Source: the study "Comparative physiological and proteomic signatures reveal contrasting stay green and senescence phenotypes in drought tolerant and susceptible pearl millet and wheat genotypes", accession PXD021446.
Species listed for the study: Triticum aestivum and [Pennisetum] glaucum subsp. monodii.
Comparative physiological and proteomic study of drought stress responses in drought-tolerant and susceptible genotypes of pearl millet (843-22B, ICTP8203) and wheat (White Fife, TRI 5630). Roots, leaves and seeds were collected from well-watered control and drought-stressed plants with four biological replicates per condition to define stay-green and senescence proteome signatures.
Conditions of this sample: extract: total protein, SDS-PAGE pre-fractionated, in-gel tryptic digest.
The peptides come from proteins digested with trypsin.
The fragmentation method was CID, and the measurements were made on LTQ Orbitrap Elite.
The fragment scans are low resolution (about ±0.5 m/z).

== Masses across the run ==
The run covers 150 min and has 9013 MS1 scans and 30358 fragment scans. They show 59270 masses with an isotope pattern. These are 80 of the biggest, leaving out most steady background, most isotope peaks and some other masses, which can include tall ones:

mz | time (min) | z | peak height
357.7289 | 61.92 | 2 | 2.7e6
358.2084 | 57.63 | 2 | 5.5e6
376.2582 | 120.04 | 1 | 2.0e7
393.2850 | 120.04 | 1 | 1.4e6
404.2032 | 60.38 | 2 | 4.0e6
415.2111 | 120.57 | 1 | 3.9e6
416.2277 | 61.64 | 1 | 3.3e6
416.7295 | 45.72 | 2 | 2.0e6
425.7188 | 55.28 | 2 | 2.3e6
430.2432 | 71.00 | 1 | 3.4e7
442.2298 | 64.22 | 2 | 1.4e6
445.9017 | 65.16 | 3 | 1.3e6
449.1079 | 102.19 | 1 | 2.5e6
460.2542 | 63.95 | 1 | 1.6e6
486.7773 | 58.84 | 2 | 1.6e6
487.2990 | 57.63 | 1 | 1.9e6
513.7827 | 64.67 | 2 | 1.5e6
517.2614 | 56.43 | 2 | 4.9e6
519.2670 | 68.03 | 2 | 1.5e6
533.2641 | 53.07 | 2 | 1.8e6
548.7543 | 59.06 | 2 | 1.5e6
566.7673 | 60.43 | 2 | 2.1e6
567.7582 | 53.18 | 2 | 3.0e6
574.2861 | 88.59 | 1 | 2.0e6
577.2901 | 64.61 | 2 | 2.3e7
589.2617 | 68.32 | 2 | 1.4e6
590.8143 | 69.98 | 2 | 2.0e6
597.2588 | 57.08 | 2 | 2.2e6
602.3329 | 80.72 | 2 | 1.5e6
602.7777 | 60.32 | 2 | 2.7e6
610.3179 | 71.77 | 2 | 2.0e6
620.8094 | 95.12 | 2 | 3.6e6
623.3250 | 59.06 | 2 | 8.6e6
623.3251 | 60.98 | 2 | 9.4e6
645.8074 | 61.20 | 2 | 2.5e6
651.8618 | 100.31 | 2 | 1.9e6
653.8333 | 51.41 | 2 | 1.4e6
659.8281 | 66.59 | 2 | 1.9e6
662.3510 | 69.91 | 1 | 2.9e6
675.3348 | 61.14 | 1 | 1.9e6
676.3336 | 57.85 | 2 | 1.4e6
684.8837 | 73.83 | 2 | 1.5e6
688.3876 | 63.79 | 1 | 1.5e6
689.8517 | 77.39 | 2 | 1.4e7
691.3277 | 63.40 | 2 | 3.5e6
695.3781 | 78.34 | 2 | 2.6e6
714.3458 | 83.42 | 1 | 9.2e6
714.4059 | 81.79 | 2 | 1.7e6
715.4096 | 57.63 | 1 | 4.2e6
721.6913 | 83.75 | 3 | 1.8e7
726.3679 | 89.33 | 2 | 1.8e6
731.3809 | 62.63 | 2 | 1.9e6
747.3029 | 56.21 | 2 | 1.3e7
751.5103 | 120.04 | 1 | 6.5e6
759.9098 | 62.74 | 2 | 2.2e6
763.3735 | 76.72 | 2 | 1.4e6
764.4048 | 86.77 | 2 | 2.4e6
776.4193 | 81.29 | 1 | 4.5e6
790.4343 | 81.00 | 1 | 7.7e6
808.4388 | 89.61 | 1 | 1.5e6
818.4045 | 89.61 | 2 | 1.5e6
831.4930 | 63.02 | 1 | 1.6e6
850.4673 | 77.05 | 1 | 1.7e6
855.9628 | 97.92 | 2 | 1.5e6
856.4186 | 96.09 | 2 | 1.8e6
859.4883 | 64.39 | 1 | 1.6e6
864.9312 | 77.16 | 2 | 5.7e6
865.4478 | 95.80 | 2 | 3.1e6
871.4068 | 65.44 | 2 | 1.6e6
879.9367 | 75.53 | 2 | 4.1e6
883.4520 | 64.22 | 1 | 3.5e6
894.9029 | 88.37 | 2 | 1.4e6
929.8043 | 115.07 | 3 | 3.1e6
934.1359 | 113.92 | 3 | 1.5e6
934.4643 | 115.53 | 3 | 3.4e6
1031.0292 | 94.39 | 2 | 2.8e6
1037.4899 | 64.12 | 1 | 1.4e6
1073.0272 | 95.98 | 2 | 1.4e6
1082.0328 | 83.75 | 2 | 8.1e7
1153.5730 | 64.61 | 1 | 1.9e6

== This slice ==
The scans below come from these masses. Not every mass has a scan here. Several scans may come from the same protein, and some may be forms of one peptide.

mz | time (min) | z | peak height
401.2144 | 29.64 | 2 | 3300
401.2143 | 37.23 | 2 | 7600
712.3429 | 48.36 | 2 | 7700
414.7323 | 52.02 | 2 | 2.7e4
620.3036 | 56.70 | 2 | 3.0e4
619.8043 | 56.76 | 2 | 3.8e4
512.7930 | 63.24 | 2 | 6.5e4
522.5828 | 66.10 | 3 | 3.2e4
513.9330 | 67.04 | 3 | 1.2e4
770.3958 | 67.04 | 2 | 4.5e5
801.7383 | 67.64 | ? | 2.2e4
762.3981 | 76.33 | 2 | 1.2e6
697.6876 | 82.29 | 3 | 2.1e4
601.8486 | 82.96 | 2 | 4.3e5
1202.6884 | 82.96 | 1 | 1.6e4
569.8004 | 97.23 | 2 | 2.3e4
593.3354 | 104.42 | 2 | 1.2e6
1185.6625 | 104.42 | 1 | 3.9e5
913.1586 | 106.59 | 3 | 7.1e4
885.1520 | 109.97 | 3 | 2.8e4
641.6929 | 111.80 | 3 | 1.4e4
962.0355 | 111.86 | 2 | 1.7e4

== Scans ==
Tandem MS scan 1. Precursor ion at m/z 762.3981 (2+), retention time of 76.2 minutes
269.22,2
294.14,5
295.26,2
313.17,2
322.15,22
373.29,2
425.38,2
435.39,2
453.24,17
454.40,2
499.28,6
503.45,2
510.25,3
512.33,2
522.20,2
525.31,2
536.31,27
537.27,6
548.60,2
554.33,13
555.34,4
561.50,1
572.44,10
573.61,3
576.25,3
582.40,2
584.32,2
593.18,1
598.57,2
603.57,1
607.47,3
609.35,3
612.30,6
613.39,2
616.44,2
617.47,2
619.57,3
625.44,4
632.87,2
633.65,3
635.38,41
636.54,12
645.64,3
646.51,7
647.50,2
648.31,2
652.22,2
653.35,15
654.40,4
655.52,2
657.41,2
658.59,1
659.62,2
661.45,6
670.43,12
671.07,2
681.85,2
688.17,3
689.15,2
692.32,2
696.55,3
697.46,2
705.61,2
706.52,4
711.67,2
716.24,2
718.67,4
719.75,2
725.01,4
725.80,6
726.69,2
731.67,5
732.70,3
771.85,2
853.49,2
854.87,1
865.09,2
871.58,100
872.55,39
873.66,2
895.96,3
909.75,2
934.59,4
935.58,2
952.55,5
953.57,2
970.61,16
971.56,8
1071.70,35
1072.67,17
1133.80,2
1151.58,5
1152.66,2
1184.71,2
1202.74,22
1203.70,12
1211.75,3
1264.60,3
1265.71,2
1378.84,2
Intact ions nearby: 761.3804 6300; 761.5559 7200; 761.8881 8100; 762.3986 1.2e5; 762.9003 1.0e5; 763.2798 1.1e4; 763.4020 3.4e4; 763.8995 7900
Assigned peaks:
  572.44 y5
  871.58 y8 +PSD
  970.61 y9 +V
  1071.70 y10 +T
  1202.74 y11 +M
  322.15 b3 +[Acetyl]-AAH
  453.24 b4 +M
  554.33 b5 +T
  653.35 b6 +V
  1151.58 b11
  1264.60 b12 +L
  853.49 y8-H2O
  536.31 b5-H2O
  635.38 b6-H2O
  934.59 b9-H2O
  294.14 a3
  625.44 a6
  670.43 y6-NH3 or y12²⁺
  454.40 b4 M+1
  573.61 y5 M+1
  636.54 b6-H2O M+1
  654.40 b6 M+1
  872.55 y8 M+1
  935.58 b9-H2O M+1
  971.56 y9 M+1
  1072.67 y10 M+1
  1152.66 b11 M+1
  1203.70 y11 M+1
  1265.71 b12 M+1
Possible identities:
1. [Acetyl]-AAHMTVPSDAQLIK (firm)

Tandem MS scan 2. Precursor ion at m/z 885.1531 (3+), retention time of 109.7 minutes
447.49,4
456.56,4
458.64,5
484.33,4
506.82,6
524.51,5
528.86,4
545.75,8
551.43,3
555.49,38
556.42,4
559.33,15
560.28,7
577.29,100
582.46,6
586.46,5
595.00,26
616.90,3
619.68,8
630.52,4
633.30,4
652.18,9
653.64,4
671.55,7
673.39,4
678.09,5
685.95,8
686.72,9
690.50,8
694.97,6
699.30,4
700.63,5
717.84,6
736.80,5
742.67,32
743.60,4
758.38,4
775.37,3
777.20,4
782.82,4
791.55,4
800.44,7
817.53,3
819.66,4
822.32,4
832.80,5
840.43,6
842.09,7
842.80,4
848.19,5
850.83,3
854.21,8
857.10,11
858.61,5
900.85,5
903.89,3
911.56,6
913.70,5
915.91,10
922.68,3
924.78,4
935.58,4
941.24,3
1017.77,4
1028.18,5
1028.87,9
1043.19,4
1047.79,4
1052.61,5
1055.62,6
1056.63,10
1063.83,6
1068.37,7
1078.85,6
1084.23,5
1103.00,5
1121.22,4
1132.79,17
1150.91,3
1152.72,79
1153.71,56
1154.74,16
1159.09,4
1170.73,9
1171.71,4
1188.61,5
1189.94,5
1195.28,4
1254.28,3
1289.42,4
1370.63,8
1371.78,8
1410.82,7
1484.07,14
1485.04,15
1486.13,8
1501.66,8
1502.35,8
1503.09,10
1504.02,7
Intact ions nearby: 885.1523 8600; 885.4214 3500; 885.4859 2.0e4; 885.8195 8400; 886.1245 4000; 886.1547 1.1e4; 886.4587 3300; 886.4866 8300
Assigned peaks: none
Possible identities: unknown

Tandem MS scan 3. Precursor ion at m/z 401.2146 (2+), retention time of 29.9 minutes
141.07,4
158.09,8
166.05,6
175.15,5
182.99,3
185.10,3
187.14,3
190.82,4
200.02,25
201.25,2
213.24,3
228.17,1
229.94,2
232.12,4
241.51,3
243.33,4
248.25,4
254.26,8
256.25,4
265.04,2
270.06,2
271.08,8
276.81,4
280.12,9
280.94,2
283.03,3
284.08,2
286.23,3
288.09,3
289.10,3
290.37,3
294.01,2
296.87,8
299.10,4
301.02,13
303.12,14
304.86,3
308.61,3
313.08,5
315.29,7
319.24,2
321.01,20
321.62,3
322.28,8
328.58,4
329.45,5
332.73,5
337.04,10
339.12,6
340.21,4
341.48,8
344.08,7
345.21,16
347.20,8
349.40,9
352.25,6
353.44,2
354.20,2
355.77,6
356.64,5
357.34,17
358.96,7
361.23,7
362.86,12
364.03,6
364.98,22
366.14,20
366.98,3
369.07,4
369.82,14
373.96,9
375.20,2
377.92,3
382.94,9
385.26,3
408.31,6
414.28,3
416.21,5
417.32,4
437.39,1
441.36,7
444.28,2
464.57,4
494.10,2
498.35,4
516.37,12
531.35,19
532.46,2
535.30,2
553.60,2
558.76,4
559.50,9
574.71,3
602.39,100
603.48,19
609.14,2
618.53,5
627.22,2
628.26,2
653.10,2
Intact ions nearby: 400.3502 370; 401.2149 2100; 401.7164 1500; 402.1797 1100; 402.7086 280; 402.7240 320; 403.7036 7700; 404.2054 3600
Assigned peaks:
  175.15 y1 +R
  303.12 y2 +Q
  416.21 y3 +L
  531.35 y4 +D
  602.39 y5 +A
  200.02 b2 +AQ
  271.08 b3 +A
  627.22 b6 +DLQ
  158.09 y1-NH3
  182.99 b2-NH3
  369.07 b4-NH3
  532.46 y4 M+1
  603.48 y5 M+1
Possible identities:
1. AQADLQR (good)

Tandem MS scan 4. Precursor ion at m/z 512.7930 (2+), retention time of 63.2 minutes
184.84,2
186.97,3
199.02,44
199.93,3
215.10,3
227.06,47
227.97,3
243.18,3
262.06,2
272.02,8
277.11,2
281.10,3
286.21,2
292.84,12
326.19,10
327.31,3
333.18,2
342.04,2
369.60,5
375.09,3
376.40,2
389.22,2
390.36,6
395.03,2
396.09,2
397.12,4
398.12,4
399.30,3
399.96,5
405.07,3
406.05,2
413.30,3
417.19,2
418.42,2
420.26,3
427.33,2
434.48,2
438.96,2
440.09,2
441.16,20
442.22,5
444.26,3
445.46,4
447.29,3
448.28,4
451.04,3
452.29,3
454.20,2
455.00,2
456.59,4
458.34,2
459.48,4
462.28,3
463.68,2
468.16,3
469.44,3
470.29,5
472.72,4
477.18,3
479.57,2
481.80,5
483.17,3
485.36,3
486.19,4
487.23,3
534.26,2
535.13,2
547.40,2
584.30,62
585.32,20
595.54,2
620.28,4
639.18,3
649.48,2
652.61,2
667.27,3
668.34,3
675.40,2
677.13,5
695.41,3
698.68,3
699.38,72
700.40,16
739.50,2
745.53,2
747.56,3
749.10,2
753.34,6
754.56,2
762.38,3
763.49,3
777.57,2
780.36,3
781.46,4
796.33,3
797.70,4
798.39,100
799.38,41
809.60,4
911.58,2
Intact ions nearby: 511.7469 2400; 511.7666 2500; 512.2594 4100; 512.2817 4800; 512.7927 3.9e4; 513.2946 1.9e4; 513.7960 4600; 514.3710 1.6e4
Assigned peaks:
  272.02 y2 +PR
  584.30 y5 +PNT
  292.84 y5²⁺
  699.38 y6 +D
  798.39 y7 +V
  227.06 b2 +LL
  326.19 b3 +V
  441.16 b4 +D
  753.34 b7 +PNT
  780.36 y7-H2O
  199.02 a2
  442.22 b4 M+1
  585.32 y5 M+1
  700.40 y6 M+1
  799.38 y7 M+1
Possible identities:
1. LLVDPNTPR (firm)

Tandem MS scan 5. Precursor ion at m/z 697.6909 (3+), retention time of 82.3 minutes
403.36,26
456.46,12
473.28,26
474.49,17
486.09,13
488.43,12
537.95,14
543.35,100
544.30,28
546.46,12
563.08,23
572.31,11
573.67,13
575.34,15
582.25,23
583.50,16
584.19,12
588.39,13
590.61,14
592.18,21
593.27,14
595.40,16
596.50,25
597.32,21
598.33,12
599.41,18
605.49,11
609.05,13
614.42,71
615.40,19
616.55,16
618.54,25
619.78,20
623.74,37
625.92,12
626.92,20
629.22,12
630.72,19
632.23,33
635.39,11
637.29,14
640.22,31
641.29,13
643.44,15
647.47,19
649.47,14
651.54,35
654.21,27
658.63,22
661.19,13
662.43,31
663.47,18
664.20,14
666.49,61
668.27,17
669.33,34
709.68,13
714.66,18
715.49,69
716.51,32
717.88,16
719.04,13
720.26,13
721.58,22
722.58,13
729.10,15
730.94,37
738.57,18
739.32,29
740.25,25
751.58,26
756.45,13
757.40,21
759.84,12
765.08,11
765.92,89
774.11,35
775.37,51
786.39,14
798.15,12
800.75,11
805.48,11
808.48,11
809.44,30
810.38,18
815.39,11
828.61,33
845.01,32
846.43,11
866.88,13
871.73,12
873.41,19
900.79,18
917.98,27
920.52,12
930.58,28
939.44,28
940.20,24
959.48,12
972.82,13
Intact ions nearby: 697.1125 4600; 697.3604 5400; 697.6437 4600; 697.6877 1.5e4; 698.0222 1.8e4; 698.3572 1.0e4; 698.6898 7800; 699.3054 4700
Assigned peaks:
  543.35 y5
  614.42 y6 +A
  715.49 y7 +T
  828.61 y8 +I
  473.28 b5
  757.40 b9
  920.52 b10 +Y
  632.23 b13²⁺ +TAK[Carbamyl]
  775.37 b16²⁺ +ITA
  669.33 b8-NH3
  716.51 y7 M+1
Possible identities:
1. NVGSDAAAAYTAK[Carbamyl]ITAPDGVR (good)

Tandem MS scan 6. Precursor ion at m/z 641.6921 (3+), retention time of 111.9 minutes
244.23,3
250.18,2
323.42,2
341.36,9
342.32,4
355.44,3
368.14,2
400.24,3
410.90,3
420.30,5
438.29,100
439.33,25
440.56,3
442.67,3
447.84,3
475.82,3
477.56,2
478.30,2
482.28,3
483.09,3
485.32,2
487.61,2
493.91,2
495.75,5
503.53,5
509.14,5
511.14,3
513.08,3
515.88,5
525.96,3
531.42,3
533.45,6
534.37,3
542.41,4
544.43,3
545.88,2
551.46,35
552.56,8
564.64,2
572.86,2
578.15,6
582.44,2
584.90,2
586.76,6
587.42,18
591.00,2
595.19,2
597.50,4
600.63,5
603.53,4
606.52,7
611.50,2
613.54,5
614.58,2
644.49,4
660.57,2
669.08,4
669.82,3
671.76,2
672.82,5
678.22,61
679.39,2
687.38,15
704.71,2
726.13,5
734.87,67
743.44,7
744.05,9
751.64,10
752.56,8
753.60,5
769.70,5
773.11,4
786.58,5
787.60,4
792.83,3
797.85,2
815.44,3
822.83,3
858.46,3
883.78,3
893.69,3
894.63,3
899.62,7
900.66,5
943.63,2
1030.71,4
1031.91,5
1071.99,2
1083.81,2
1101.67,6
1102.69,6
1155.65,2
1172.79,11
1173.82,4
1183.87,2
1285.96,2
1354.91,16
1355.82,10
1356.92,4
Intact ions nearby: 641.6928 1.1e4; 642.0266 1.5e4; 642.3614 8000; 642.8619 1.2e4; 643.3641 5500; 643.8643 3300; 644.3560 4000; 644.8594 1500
Assigned peaks:
  341.36 y3 +PPK
  438.29 y4 +P
  551.46 y5 +L
  751.64 y7 +LS
  893.69 y9 +AA
  786.58 b9
  899.62 b10 +L
  1030.71 b11 +M
  1101.67 b12 +A
  1172.79 b13 +A
  533.45 y5-H2O
  582.44 b7-H2O
  1354.91 b15-H2O
  678.22 b15-H2O²⁺
  734.87 b16-H2O²⁺
  439.33 y4 M+1
  534.37 y5-H2O M+1
  552.56 y5 M+1
  1173.82 b13 M+1
  1355.82 b15-H2O M+1
Possible identities:
1. LGGTASLADLMAALSLPPPK (firm)

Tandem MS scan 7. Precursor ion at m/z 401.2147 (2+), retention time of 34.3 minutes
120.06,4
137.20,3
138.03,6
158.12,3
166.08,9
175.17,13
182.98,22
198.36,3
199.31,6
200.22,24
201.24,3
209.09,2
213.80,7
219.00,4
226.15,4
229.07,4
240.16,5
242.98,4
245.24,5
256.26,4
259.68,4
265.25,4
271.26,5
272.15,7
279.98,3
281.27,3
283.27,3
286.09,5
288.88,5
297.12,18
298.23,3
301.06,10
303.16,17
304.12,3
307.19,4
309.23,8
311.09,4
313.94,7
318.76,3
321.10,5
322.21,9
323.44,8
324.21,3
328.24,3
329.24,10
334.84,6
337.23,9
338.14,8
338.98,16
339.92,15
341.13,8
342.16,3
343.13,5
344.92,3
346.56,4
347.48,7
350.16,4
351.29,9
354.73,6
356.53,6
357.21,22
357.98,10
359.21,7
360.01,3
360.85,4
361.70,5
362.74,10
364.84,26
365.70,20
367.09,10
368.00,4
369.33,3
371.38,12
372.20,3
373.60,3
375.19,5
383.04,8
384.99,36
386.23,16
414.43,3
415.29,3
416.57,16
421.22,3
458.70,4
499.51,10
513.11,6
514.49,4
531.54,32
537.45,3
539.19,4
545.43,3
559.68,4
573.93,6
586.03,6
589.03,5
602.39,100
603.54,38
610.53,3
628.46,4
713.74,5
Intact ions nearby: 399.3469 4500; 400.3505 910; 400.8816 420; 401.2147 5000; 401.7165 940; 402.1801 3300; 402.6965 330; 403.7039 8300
Same precursor as scan 3, but 4 min later. The peaks in common include scan 3's b2, b3, y1, y2, y3, y4 and y5.
Assigned peaks:
  175.17 y1 +R
  303.16 y2 +Q
  416.57 y3 +L
  531.54 y4 +D
  602.39 y5 +A
  200.22 b2 +AQ
  271.26 b3 +A
  499.51 b5 +DL
  182.98 b2-NH3
  603.54 y5 M+1
Possible identities:
1. AQADLQR (good)

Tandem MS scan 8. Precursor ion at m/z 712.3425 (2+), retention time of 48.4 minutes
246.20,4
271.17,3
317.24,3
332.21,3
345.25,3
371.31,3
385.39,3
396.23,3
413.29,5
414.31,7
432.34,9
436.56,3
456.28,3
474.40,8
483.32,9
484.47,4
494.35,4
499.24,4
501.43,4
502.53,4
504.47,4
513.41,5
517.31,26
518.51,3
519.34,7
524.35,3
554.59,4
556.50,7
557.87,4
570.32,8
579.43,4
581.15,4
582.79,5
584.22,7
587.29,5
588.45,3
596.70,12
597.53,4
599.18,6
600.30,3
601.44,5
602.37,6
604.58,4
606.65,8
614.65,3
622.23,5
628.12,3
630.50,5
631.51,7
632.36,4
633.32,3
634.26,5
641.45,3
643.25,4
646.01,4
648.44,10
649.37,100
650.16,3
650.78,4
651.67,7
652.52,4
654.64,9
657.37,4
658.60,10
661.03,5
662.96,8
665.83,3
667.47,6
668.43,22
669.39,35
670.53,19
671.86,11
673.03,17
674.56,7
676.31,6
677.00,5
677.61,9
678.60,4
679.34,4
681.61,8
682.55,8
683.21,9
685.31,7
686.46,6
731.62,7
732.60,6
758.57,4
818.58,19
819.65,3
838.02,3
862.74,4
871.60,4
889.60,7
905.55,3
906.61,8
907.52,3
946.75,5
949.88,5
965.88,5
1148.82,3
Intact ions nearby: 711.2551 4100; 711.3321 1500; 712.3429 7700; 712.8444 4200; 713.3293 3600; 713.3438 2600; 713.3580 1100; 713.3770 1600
Assigned peaks:
  517.31 y4
  630.50 y5 +L
  731.62 y6 +T
  818.58 y7 +S
  905.55 y8 +S
  246.20 b3 +STG
  317.24 b4 +A
  432.34 b5 +D
  519.34 b6 +S
  414.31 b5-H2O
  889.60 b10-H2O
  518.51 y4 M+1
  819.65 y7 M+1
Possible identities:
1. STGADSSSTLGNK[Carbamyl]R (good)

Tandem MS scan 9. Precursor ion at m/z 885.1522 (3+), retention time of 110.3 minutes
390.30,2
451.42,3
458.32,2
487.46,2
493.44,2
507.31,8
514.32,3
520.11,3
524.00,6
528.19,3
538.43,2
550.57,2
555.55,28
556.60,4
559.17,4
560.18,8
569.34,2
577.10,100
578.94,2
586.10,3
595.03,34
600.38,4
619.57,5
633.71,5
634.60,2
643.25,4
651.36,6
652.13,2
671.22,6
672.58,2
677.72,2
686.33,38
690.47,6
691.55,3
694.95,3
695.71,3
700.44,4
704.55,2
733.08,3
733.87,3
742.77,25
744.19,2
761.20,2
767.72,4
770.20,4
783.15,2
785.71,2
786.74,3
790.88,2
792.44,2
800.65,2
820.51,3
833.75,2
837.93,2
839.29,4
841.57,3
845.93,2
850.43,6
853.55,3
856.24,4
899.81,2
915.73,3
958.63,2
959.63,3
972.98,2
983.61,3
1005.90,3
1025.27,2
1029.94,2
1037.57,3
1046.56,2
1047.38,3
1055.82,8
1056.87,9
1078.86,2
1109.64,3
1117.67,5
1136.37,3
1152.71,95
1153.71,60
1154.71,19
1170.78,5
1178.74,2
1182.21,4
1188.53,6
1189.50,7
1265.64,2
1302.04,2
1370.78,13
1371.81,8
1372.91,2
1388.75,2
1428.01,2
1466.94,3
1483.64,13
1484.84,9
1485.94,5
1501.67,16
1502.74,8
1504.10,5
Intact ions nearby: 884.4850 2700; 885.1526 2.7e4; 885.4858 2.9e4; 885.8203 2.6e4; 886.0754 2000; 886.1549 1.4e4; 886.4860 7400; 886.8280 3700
Assigned peaks:
  690.47 y6
  958.63 y8 +PK[Carbamyl]
  1152.71 y10 +PP
  577.10 y10²⁺
  1265.64 y11 +L
  600.38 b7
  1046.56 b11
  1117.67 b12 +A
  1188.53 b13 +A
  595.03 b13²⁺
  1388.75 b15 +LS
  1501.67 b16 +L
  1370.78 b15-H2O
  686.33 b15-H2O²⁺
  1483.64 b16-H2O
  691.55 y6 M+1
  1153.71 y10 M+1
  1371.81 b15-H2O M+1
  1484.84 b16-H2O M+1
  1502.74 b16 M+1
Possible identities:
1. LGGTASLADLM[Oxidation]AALSLPPPK[Carbamyl]APFLSR (good)

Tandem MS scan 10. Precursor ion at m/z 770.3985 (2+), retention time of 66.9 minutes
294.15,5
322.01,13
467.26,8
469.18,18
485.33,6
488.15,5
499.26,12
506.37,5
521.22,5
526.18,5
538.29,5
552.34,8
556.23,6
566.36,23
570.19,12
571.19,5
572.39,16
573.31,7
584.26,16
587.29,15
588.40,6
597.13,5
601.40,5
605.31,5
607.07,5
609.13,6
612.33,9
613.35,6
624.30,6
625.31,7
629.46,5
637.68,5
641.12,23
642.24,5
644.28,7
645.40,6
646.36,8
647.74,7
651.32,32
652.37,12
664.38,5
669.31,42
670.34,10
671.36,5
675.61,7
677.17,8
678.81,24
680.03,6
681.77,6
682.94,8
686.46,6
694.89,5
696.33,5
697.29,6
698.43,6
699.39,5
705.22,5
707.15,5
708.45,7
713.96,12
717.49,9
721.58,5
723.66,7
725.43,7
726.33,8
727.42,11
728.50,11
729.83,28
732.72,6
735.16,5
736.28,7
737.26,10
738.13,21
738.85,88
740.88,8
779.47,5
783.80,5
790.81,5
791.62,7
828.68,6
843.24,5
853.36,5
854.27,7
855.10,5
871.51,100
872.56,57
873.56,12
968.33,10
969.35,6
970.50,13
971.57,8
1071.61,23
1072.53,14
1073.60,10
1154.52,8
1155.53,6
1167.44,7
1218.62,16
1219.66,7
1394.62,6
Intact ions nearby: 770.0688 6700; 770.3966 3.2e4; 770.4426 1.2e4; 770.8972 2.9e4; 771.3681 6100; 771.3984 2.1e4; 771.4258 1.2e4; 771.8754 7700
Relative to scan 1, this peptide measures about 16.00 Da heavier. The peaks in common include that scan's b3, y5, y8, y9 and y10. Moved by the same mass: scan 1's b4 to 469.18, b5 to 570.19, b6 to 669.31, b11 to 1167.44, y11 to 1218.62.
Assigned peaks:
  572.39 y5
  871.51 y8 +PSD
  970.50 y9 +V
  1071.61 y10 +T
  1218.62 y11 +M[Oxidation]
  678.81 y12²⁺ +H
  713.96 y13²⁺ +A
  322.01 b3 +[Acetyl]-AAH
  469.18 b4 +M[Oxidation]
  570.19 b5 +T
  669.31 b6 +V
  853.36 b8 +PS
  968.33 b9 +D
  1167.44 b11 +AQ
  584.26 b11²⁺
  552.34 b5-H2O
  651.32 b6-H2O
  294.15 a3
  571.19 b5 M+1
  573.31 y5 M+1
  652.37 b6-H2O M+1
  872.56 y8 M+1
  969.35 b9 M+1
  971.57 y9 M+1
  1072.53 y10 M+1
  1219.66 y11 M+1
Possible identities:
1. [Acetyl]-AAHM[Oxidation]TVPSDAQLIK (firm)

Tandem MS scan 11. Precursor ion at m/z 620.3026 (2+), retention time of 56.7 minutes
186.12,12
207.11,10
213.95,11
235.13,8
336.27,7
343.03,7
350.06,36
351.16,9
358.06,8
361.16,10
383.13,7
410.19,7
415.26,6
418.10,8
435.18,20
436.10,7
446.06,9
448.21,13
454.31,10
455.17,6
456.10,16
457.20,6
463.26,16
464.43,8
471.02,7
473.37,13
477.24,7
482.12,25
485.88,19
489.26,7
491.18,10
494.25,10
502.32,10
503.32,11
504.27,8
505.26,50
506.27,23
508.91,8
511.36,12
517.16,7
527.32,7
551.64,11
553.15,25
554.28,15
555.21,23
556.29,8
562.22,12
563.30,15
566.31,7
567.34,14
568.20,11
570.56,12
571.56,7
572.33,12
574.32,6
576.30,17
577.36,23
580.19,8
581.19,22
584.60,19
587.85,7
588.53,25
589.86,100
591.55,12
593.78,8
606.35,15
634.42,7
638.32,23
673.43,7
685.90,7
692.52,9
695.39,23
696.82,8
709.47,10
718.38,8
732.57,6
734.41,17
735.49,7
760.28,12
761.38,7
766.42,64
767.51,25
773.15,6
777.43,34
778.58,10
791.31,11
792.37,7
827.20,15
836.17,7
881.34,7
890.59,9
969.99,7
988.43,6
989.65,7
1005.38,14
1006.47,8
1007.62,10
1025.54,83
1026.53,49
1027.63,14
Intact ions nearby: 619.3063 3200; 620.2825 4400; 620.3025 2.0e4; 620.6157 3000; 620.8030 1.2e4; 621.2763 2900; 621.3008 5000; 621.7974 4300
Assigned peaks:
  695.39 y7
  766.42 y8 +A
  1025.54 y11 +GSD
  358.06 b4
  606.35 y6-H2O
  456.10 b5-NH3
  527.32 b6-NH3
  186.12 a2
  457.20 b5-NH3 M+1
  767.51 y8 M+1
  1026.53 y11 M+1
Possible identities:
1. NVGSDAAAAYTAK with an M+1 precursor (good)

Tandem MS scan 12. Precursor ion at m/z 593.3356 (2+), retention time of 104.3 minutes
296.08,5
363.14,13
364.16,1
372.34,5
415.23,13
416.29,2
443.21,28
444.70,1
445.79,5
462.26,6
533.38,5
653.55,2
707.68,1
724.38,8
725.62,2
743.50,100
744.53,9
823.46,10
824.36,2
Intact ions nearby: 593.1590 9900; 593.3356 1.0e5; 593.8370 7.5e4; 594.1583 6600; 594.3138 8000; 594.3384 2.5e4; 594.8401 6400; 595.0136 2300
Assigned peaks:
  363.14 y3 +TSR
  462.26 y4 +V
  533.38 y5 +A
  743.50 y7 +PL
  372.34 y7²⁺
  445.79 y8²⁺ +F
  296.08 b3 +[Gln->pyro-Glu]-QIA
  443.21 b4 +F
  653.55 b6 +PL
  724.38 b7 +A
  823.46 b8 +V
  415.23 a4
  364.16 y3 M+1
  744.53 y7 M+1
  824.36 b8 M+1
Possible identities:
1. [Gln->pyro-Glu]-QIAFPLAVTSR (firm)

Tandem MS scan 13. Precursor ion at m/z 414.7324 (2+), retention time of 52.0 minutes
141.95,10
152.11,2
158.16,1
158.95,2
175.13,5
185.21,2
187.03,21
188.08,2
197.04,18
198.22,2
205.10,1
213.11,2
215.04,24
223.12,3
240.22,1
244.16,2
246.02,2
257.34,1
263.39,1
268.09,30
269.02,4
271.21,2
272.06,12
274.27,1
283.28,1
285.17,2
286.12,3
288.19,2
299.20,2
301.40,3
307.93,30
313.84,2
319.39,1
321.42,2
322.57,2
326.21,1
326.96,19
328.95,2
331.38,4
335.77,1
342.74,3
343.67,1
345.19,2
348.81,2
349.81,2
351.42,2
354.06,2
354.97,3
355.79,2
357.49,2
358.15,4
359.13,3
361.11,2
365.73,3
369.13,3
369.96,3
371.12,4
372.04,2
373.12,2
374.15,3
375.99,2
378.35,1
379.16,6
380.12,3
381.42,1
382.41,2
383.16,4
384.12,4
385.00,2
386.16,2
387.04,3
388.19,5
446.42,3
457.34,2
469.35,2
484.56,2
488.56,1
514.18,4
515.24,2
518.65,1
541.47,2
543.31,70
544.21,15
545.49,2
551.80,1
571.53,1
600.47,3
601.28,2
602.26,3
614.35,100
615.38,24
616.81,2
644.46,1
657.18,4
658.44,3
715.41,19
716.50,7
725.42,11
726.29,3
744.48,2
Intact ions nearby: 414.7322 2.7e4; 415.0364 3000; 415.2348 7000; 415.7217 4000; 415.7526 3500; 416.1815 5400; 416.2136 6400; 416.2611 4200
Against scan 5, the neutral mass is about 1262.60 Da lighter. Shared peaks include that scan's y5, y6 and y7.
Assigned peaks:
  175.13 y1 +R
  331.38 y3 +GV
  543.31 y5 +PD
  272.06 y5²⁺
  614.35 y6 +A
  307.93 y6²⁺
  715.41 y7 +T
  215.04 b2 +IT
  286.12 b3 +A
  383.16 b4 +P
  197.04 b2-H2O
  268.09 b3-H2O
  187.03 a2
  544.21 y5 M+1
  615.38 y6 M+1
  716.50 y7 M+1
Possible identities:
1. ITAPDGVR (good)

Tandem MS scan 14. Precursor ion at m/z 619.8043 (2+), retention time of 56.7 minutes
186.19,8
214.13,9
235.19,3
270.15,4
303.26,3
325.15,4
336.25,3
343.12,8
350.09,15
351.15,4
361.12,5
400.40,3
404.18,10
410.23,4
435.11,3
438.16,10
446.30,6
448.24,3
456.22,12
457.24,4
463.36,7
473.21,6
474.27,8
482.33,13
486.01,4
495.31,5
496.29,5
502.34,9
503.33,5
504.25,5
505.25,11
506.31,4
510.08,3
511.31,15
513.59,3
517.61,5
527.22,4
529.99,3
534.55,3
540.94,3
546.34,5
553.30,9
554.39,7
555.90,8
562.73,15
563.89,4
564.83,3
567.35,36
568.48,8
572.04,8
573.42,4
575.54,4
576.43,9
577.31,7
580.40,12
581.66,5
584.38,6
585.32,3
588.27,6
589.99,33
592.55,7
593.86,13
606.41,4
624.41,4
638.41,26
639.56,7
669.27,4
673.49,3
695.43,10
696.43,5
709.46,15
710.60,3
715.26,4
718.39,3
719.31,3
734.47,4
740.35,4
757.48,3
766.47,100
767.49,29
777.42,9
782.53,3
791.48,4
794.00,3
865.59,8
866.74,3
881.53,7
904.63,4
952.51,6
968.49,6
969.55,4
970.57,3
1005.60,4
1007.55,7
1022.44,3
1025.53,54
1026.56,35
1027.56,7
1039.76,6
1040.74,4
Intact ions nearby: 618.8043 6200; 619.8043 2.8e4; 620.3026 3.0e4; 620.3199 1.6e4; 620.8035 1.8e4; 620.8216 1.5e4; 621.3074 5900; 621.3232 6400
Assigned peaks:
  482.33 y4
  553.30 y5 +A
  624.41 y6 +A
  695.43 y7 +A
  766.47 y8 +A
  881.53 y9 +D
  968.49 y10 +S
  1025.53 y11 +G
  562.73 y12²⁺ +V
  214.13 b2 +NV
  473.21 b5 +GSD
  757.48 b9
  606.41 y6-H2O
  1007.55 y11-H2O
  456.22 b5-NH3
  527.22 b6-NH3
  740.35 b9-NH3
  186.19 a2
  457.24 b5-NH3 M+1
  696.43 y7 M+1
  767.49 y8 M+1
  969.55 y10 M+1
  1026.56 y11 M+1
Possible identities:
1. NVGSDAAAAYTAK (firm)

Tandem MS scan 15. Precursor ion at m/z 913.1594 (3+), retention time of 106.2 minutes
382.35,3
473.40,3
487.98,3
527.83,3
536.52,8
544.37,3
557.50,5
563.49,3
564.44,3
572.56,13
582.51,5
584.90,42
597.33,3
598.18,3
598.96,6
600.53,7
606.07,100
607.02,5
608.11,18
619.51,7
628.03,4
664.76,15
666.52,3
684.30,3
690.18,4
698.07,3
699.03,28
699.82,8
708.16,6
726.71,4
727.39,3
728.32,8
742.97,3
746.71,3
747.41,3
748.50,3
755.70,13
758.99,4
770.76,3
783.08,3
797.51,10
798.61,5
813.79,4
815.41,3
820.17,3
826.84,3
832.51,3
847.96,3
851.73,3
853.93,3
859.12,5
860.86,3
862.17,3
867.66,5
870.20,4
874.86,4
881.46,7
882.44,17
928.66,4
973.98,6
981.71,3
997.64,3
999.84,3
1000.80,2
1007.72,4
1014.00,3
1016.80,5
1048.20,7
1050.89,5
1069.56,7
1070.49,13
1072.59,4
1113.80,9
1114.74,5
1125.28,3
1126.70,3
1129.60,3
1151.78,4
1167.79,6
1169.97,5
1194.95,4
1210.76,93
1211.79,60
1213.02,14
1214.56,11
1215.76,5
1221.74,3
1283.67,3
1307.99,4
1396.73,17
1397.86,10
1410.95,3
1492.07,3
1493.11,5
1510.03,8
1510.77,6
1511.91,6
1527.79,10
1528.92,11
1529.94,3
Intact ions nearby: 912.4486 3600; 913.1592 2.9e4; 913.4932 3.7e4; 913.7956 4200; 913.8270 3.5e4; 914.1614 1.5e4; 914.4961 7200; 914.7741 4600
Assigned peaks:
  619.51 y5
  1016.80 y8 +PK[Carbamyl]E
  1113.80 y9 +P
  1210.76 y10 +P
  606.07 y10²⁺
  1410.95 y12 +SL
  600.53 b7
  1072.59 b11
  1214.56 b13 +AA
  608.11 b13²⁺
  664.76 b14²⁺ +L
  1527.79 b16 +SL
  382.35 b5-H2O
  1396.73 b15-H2O
  699.03 b15-H2O²⁺
  755.70 b16-H2O²⁺
  572.56 b12²⁺ or a7
  1114.74 y9 M+1
  1211.79 y10 M+1
  1215.76 b13 M+1
  1397.86 b15-H2O M+1
  1528.92 b16 M+1
Possible identities:
1. LGGTASLPDLM[Oxidation]AALSLPPPK[Carbamyl]EPFLSR (tentative)

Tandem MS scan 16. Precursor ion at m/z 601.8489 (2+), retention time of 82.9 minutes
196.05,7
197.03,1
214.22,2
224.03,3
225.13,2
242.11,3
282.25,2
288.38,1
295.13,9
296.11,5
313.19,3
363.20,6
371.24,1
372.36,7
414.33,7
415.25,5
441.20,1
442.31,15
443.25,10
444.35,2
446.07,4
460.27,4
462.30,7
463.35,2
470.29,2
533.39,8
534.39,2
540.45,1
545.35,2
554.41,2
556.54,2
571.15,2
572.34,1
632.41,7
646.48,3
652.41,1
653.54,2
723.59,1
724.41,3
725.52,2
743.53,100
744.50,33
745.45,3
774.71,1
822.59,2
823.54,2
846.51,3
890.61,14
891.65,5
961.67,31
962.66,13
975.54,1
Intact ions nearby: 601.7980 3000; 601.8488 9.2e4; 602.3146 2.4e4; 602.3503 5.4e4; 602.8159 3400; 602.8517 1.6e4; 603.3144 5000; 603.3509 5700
Against scan 12, the neutral mass is about 17.03 Da heavier. Shared peaks include scan 12's y3, y4, y5, y7, y7²⁺ and y8²⁺. Shifted by that mass: scan 12's b3 to 313.19, b4 to 460.27.
Assigned peaks:
  363.20 y3 +TSR
  462.30 y4 +V
  533.39 y5 +A
  646.48 y6 +L
  743.53 y7 +P
  372.36 y7²⁺
  890.61 y8 +F
  446.07 y8²⁺
  961.67 y9 +A
  242.11 b2 +QI
  313.19 b3 +A
  460.27 b4 +F
  224.03 b2-H2O
  295.13 b3-H2O
  442.31 b4-H2O
  653.54 b6-NH3
  724.41 b7-NH3
  463.35 y4 M+1
  534.39 y5 M+1
  744.50 y7 M+1
  891.65 y8 M+1
  962.66 y9 M+1
Possible identities:
1. QIAFPLAVTSR (firm)

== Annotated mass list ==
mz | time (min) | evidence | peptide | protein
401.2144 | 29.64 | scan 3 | AQADLQR | O-methyltransferase domain-containing protein (A0A9R1GQ84)
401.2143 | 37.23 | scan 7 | AQADLQR | O-methyltransferase domain-containing protein (A0A9R1GQ84)
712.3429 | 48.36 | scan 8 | STGADSSSTLGNK[Carbamyl]R | RanBP2-type domain-containing protein (A0A9R1IZC9)
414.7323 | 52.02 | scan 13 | ITAPDGVR | Subtilisin-like protease (A0A9R1L7S5)
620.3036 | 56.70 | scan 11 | NVGSDAAAAYTAK with an M+1 precursor | Subtilisin-like protease (A0A9R1L7S5)
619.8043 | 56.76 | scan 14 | NVGSDAAAAYTAK | Subtilisin-like protease (A0A9R1L7S5)
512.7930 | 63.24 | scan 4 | LLVDPNTPR | RanBP2-type domain-containing protein (A0A9R1IZC9)
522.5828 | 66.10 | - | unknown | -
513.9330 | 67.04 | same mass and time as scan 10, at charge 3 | [Acetyl]-AAHM[Oxidation]TVPSDAQLIK | O-methyltransferase domain-containing protein (A0A9R1GQ84)
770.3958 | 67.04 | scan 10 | [Acetyl]-AAHM[Oxidation]TVPSDAQLIK | O-methyltransferase domain-containing protein (A0A9R1GQ84)
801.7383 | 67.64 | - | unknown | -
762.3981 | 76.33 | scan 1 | [Acetyl]-AAHMTVPSDAQLIK | O-methyltransferase domain-containing protein (A0A9R1GQ84)
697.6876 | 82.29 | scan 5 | NVGSDAAAAYTAK[Carbamyl]ITAPDGVR | Subtilisin-like protease (A0A9R1L7S5)
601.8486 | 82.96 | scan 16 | QIAFPLAVTSR | a variant or close relative of O-methyltransferase domain-containing protein (A0A9R1GQ84)
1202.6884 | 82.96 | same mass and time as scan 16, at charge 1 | QIAFPLAVTSR | a variant or close relative of O-methyltransferase domain-containing protein (A0A9R1GQ84)
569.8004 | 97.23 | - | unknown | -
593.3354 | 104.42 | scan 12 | [Gln->pyro-Glu]-QIAFPLAVTSR | a variant or close relative of O-methyltransferase domain-containing protein (A0A9R1GQ84)
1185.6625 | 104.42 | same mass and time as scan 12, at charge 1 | [Gln->pyro-Glu]-QIAFPLAVTSR | a variant or close relative of O-methyltransferase domain-containing protein (A0A9R1GQ84)
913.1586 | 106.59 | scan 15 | LGGTASLPDLM[Oxidation]AALSLPPPK[Carbamyl]EPFLSR (only a guess) | O-methyltransferase domain-containing protein (A0A9R1GQ84), if the peptide is right
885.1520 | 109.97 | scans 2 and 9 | LGGTASLADLM[Oxidation]AALSLPPPK[Carbamyl]APFLSR | a variant or close relative of O-methyltransferase domain-containing protein (A0A9R1GQ84)
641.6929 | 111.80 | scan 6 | LGGTASLADLMAALSLPPPK | a variant or close relative of O-methyltransferase domain-containing protein (A0A9R1GQ84)
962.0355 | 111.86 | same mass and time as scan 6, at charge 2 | LGGTASLADLMAALSLPPPK | a variant or close relative of O-methyltransferase domain-containing protein (A0A9R1GQ84)

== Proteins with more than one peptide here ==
- Scans 1, 3, 6, 7, 9, 10, 12 and 16: 5 peptides of O-methyltransferase domain-containing protein (CFC21_059472, A0A9R1GQ84, Triticum aestivum) or of its close relatives. Scan 15 may belong here too.
- Scans 4 and 8: 2 peptides of RanBP2-type domain-containing protein (CFC21_014651, A0A9R1IZC9, Triticum aestivum). These scans cover residues 47-55 and 210-223 of its 334 residues.
- Scans 5, 11, 13 and 14: 3 peptides of Subtilisin-like protease (CFC21_084798, A0A9R1L7S5, Triticum aestivum). These scans cover residues 695-715 of its 780 residues.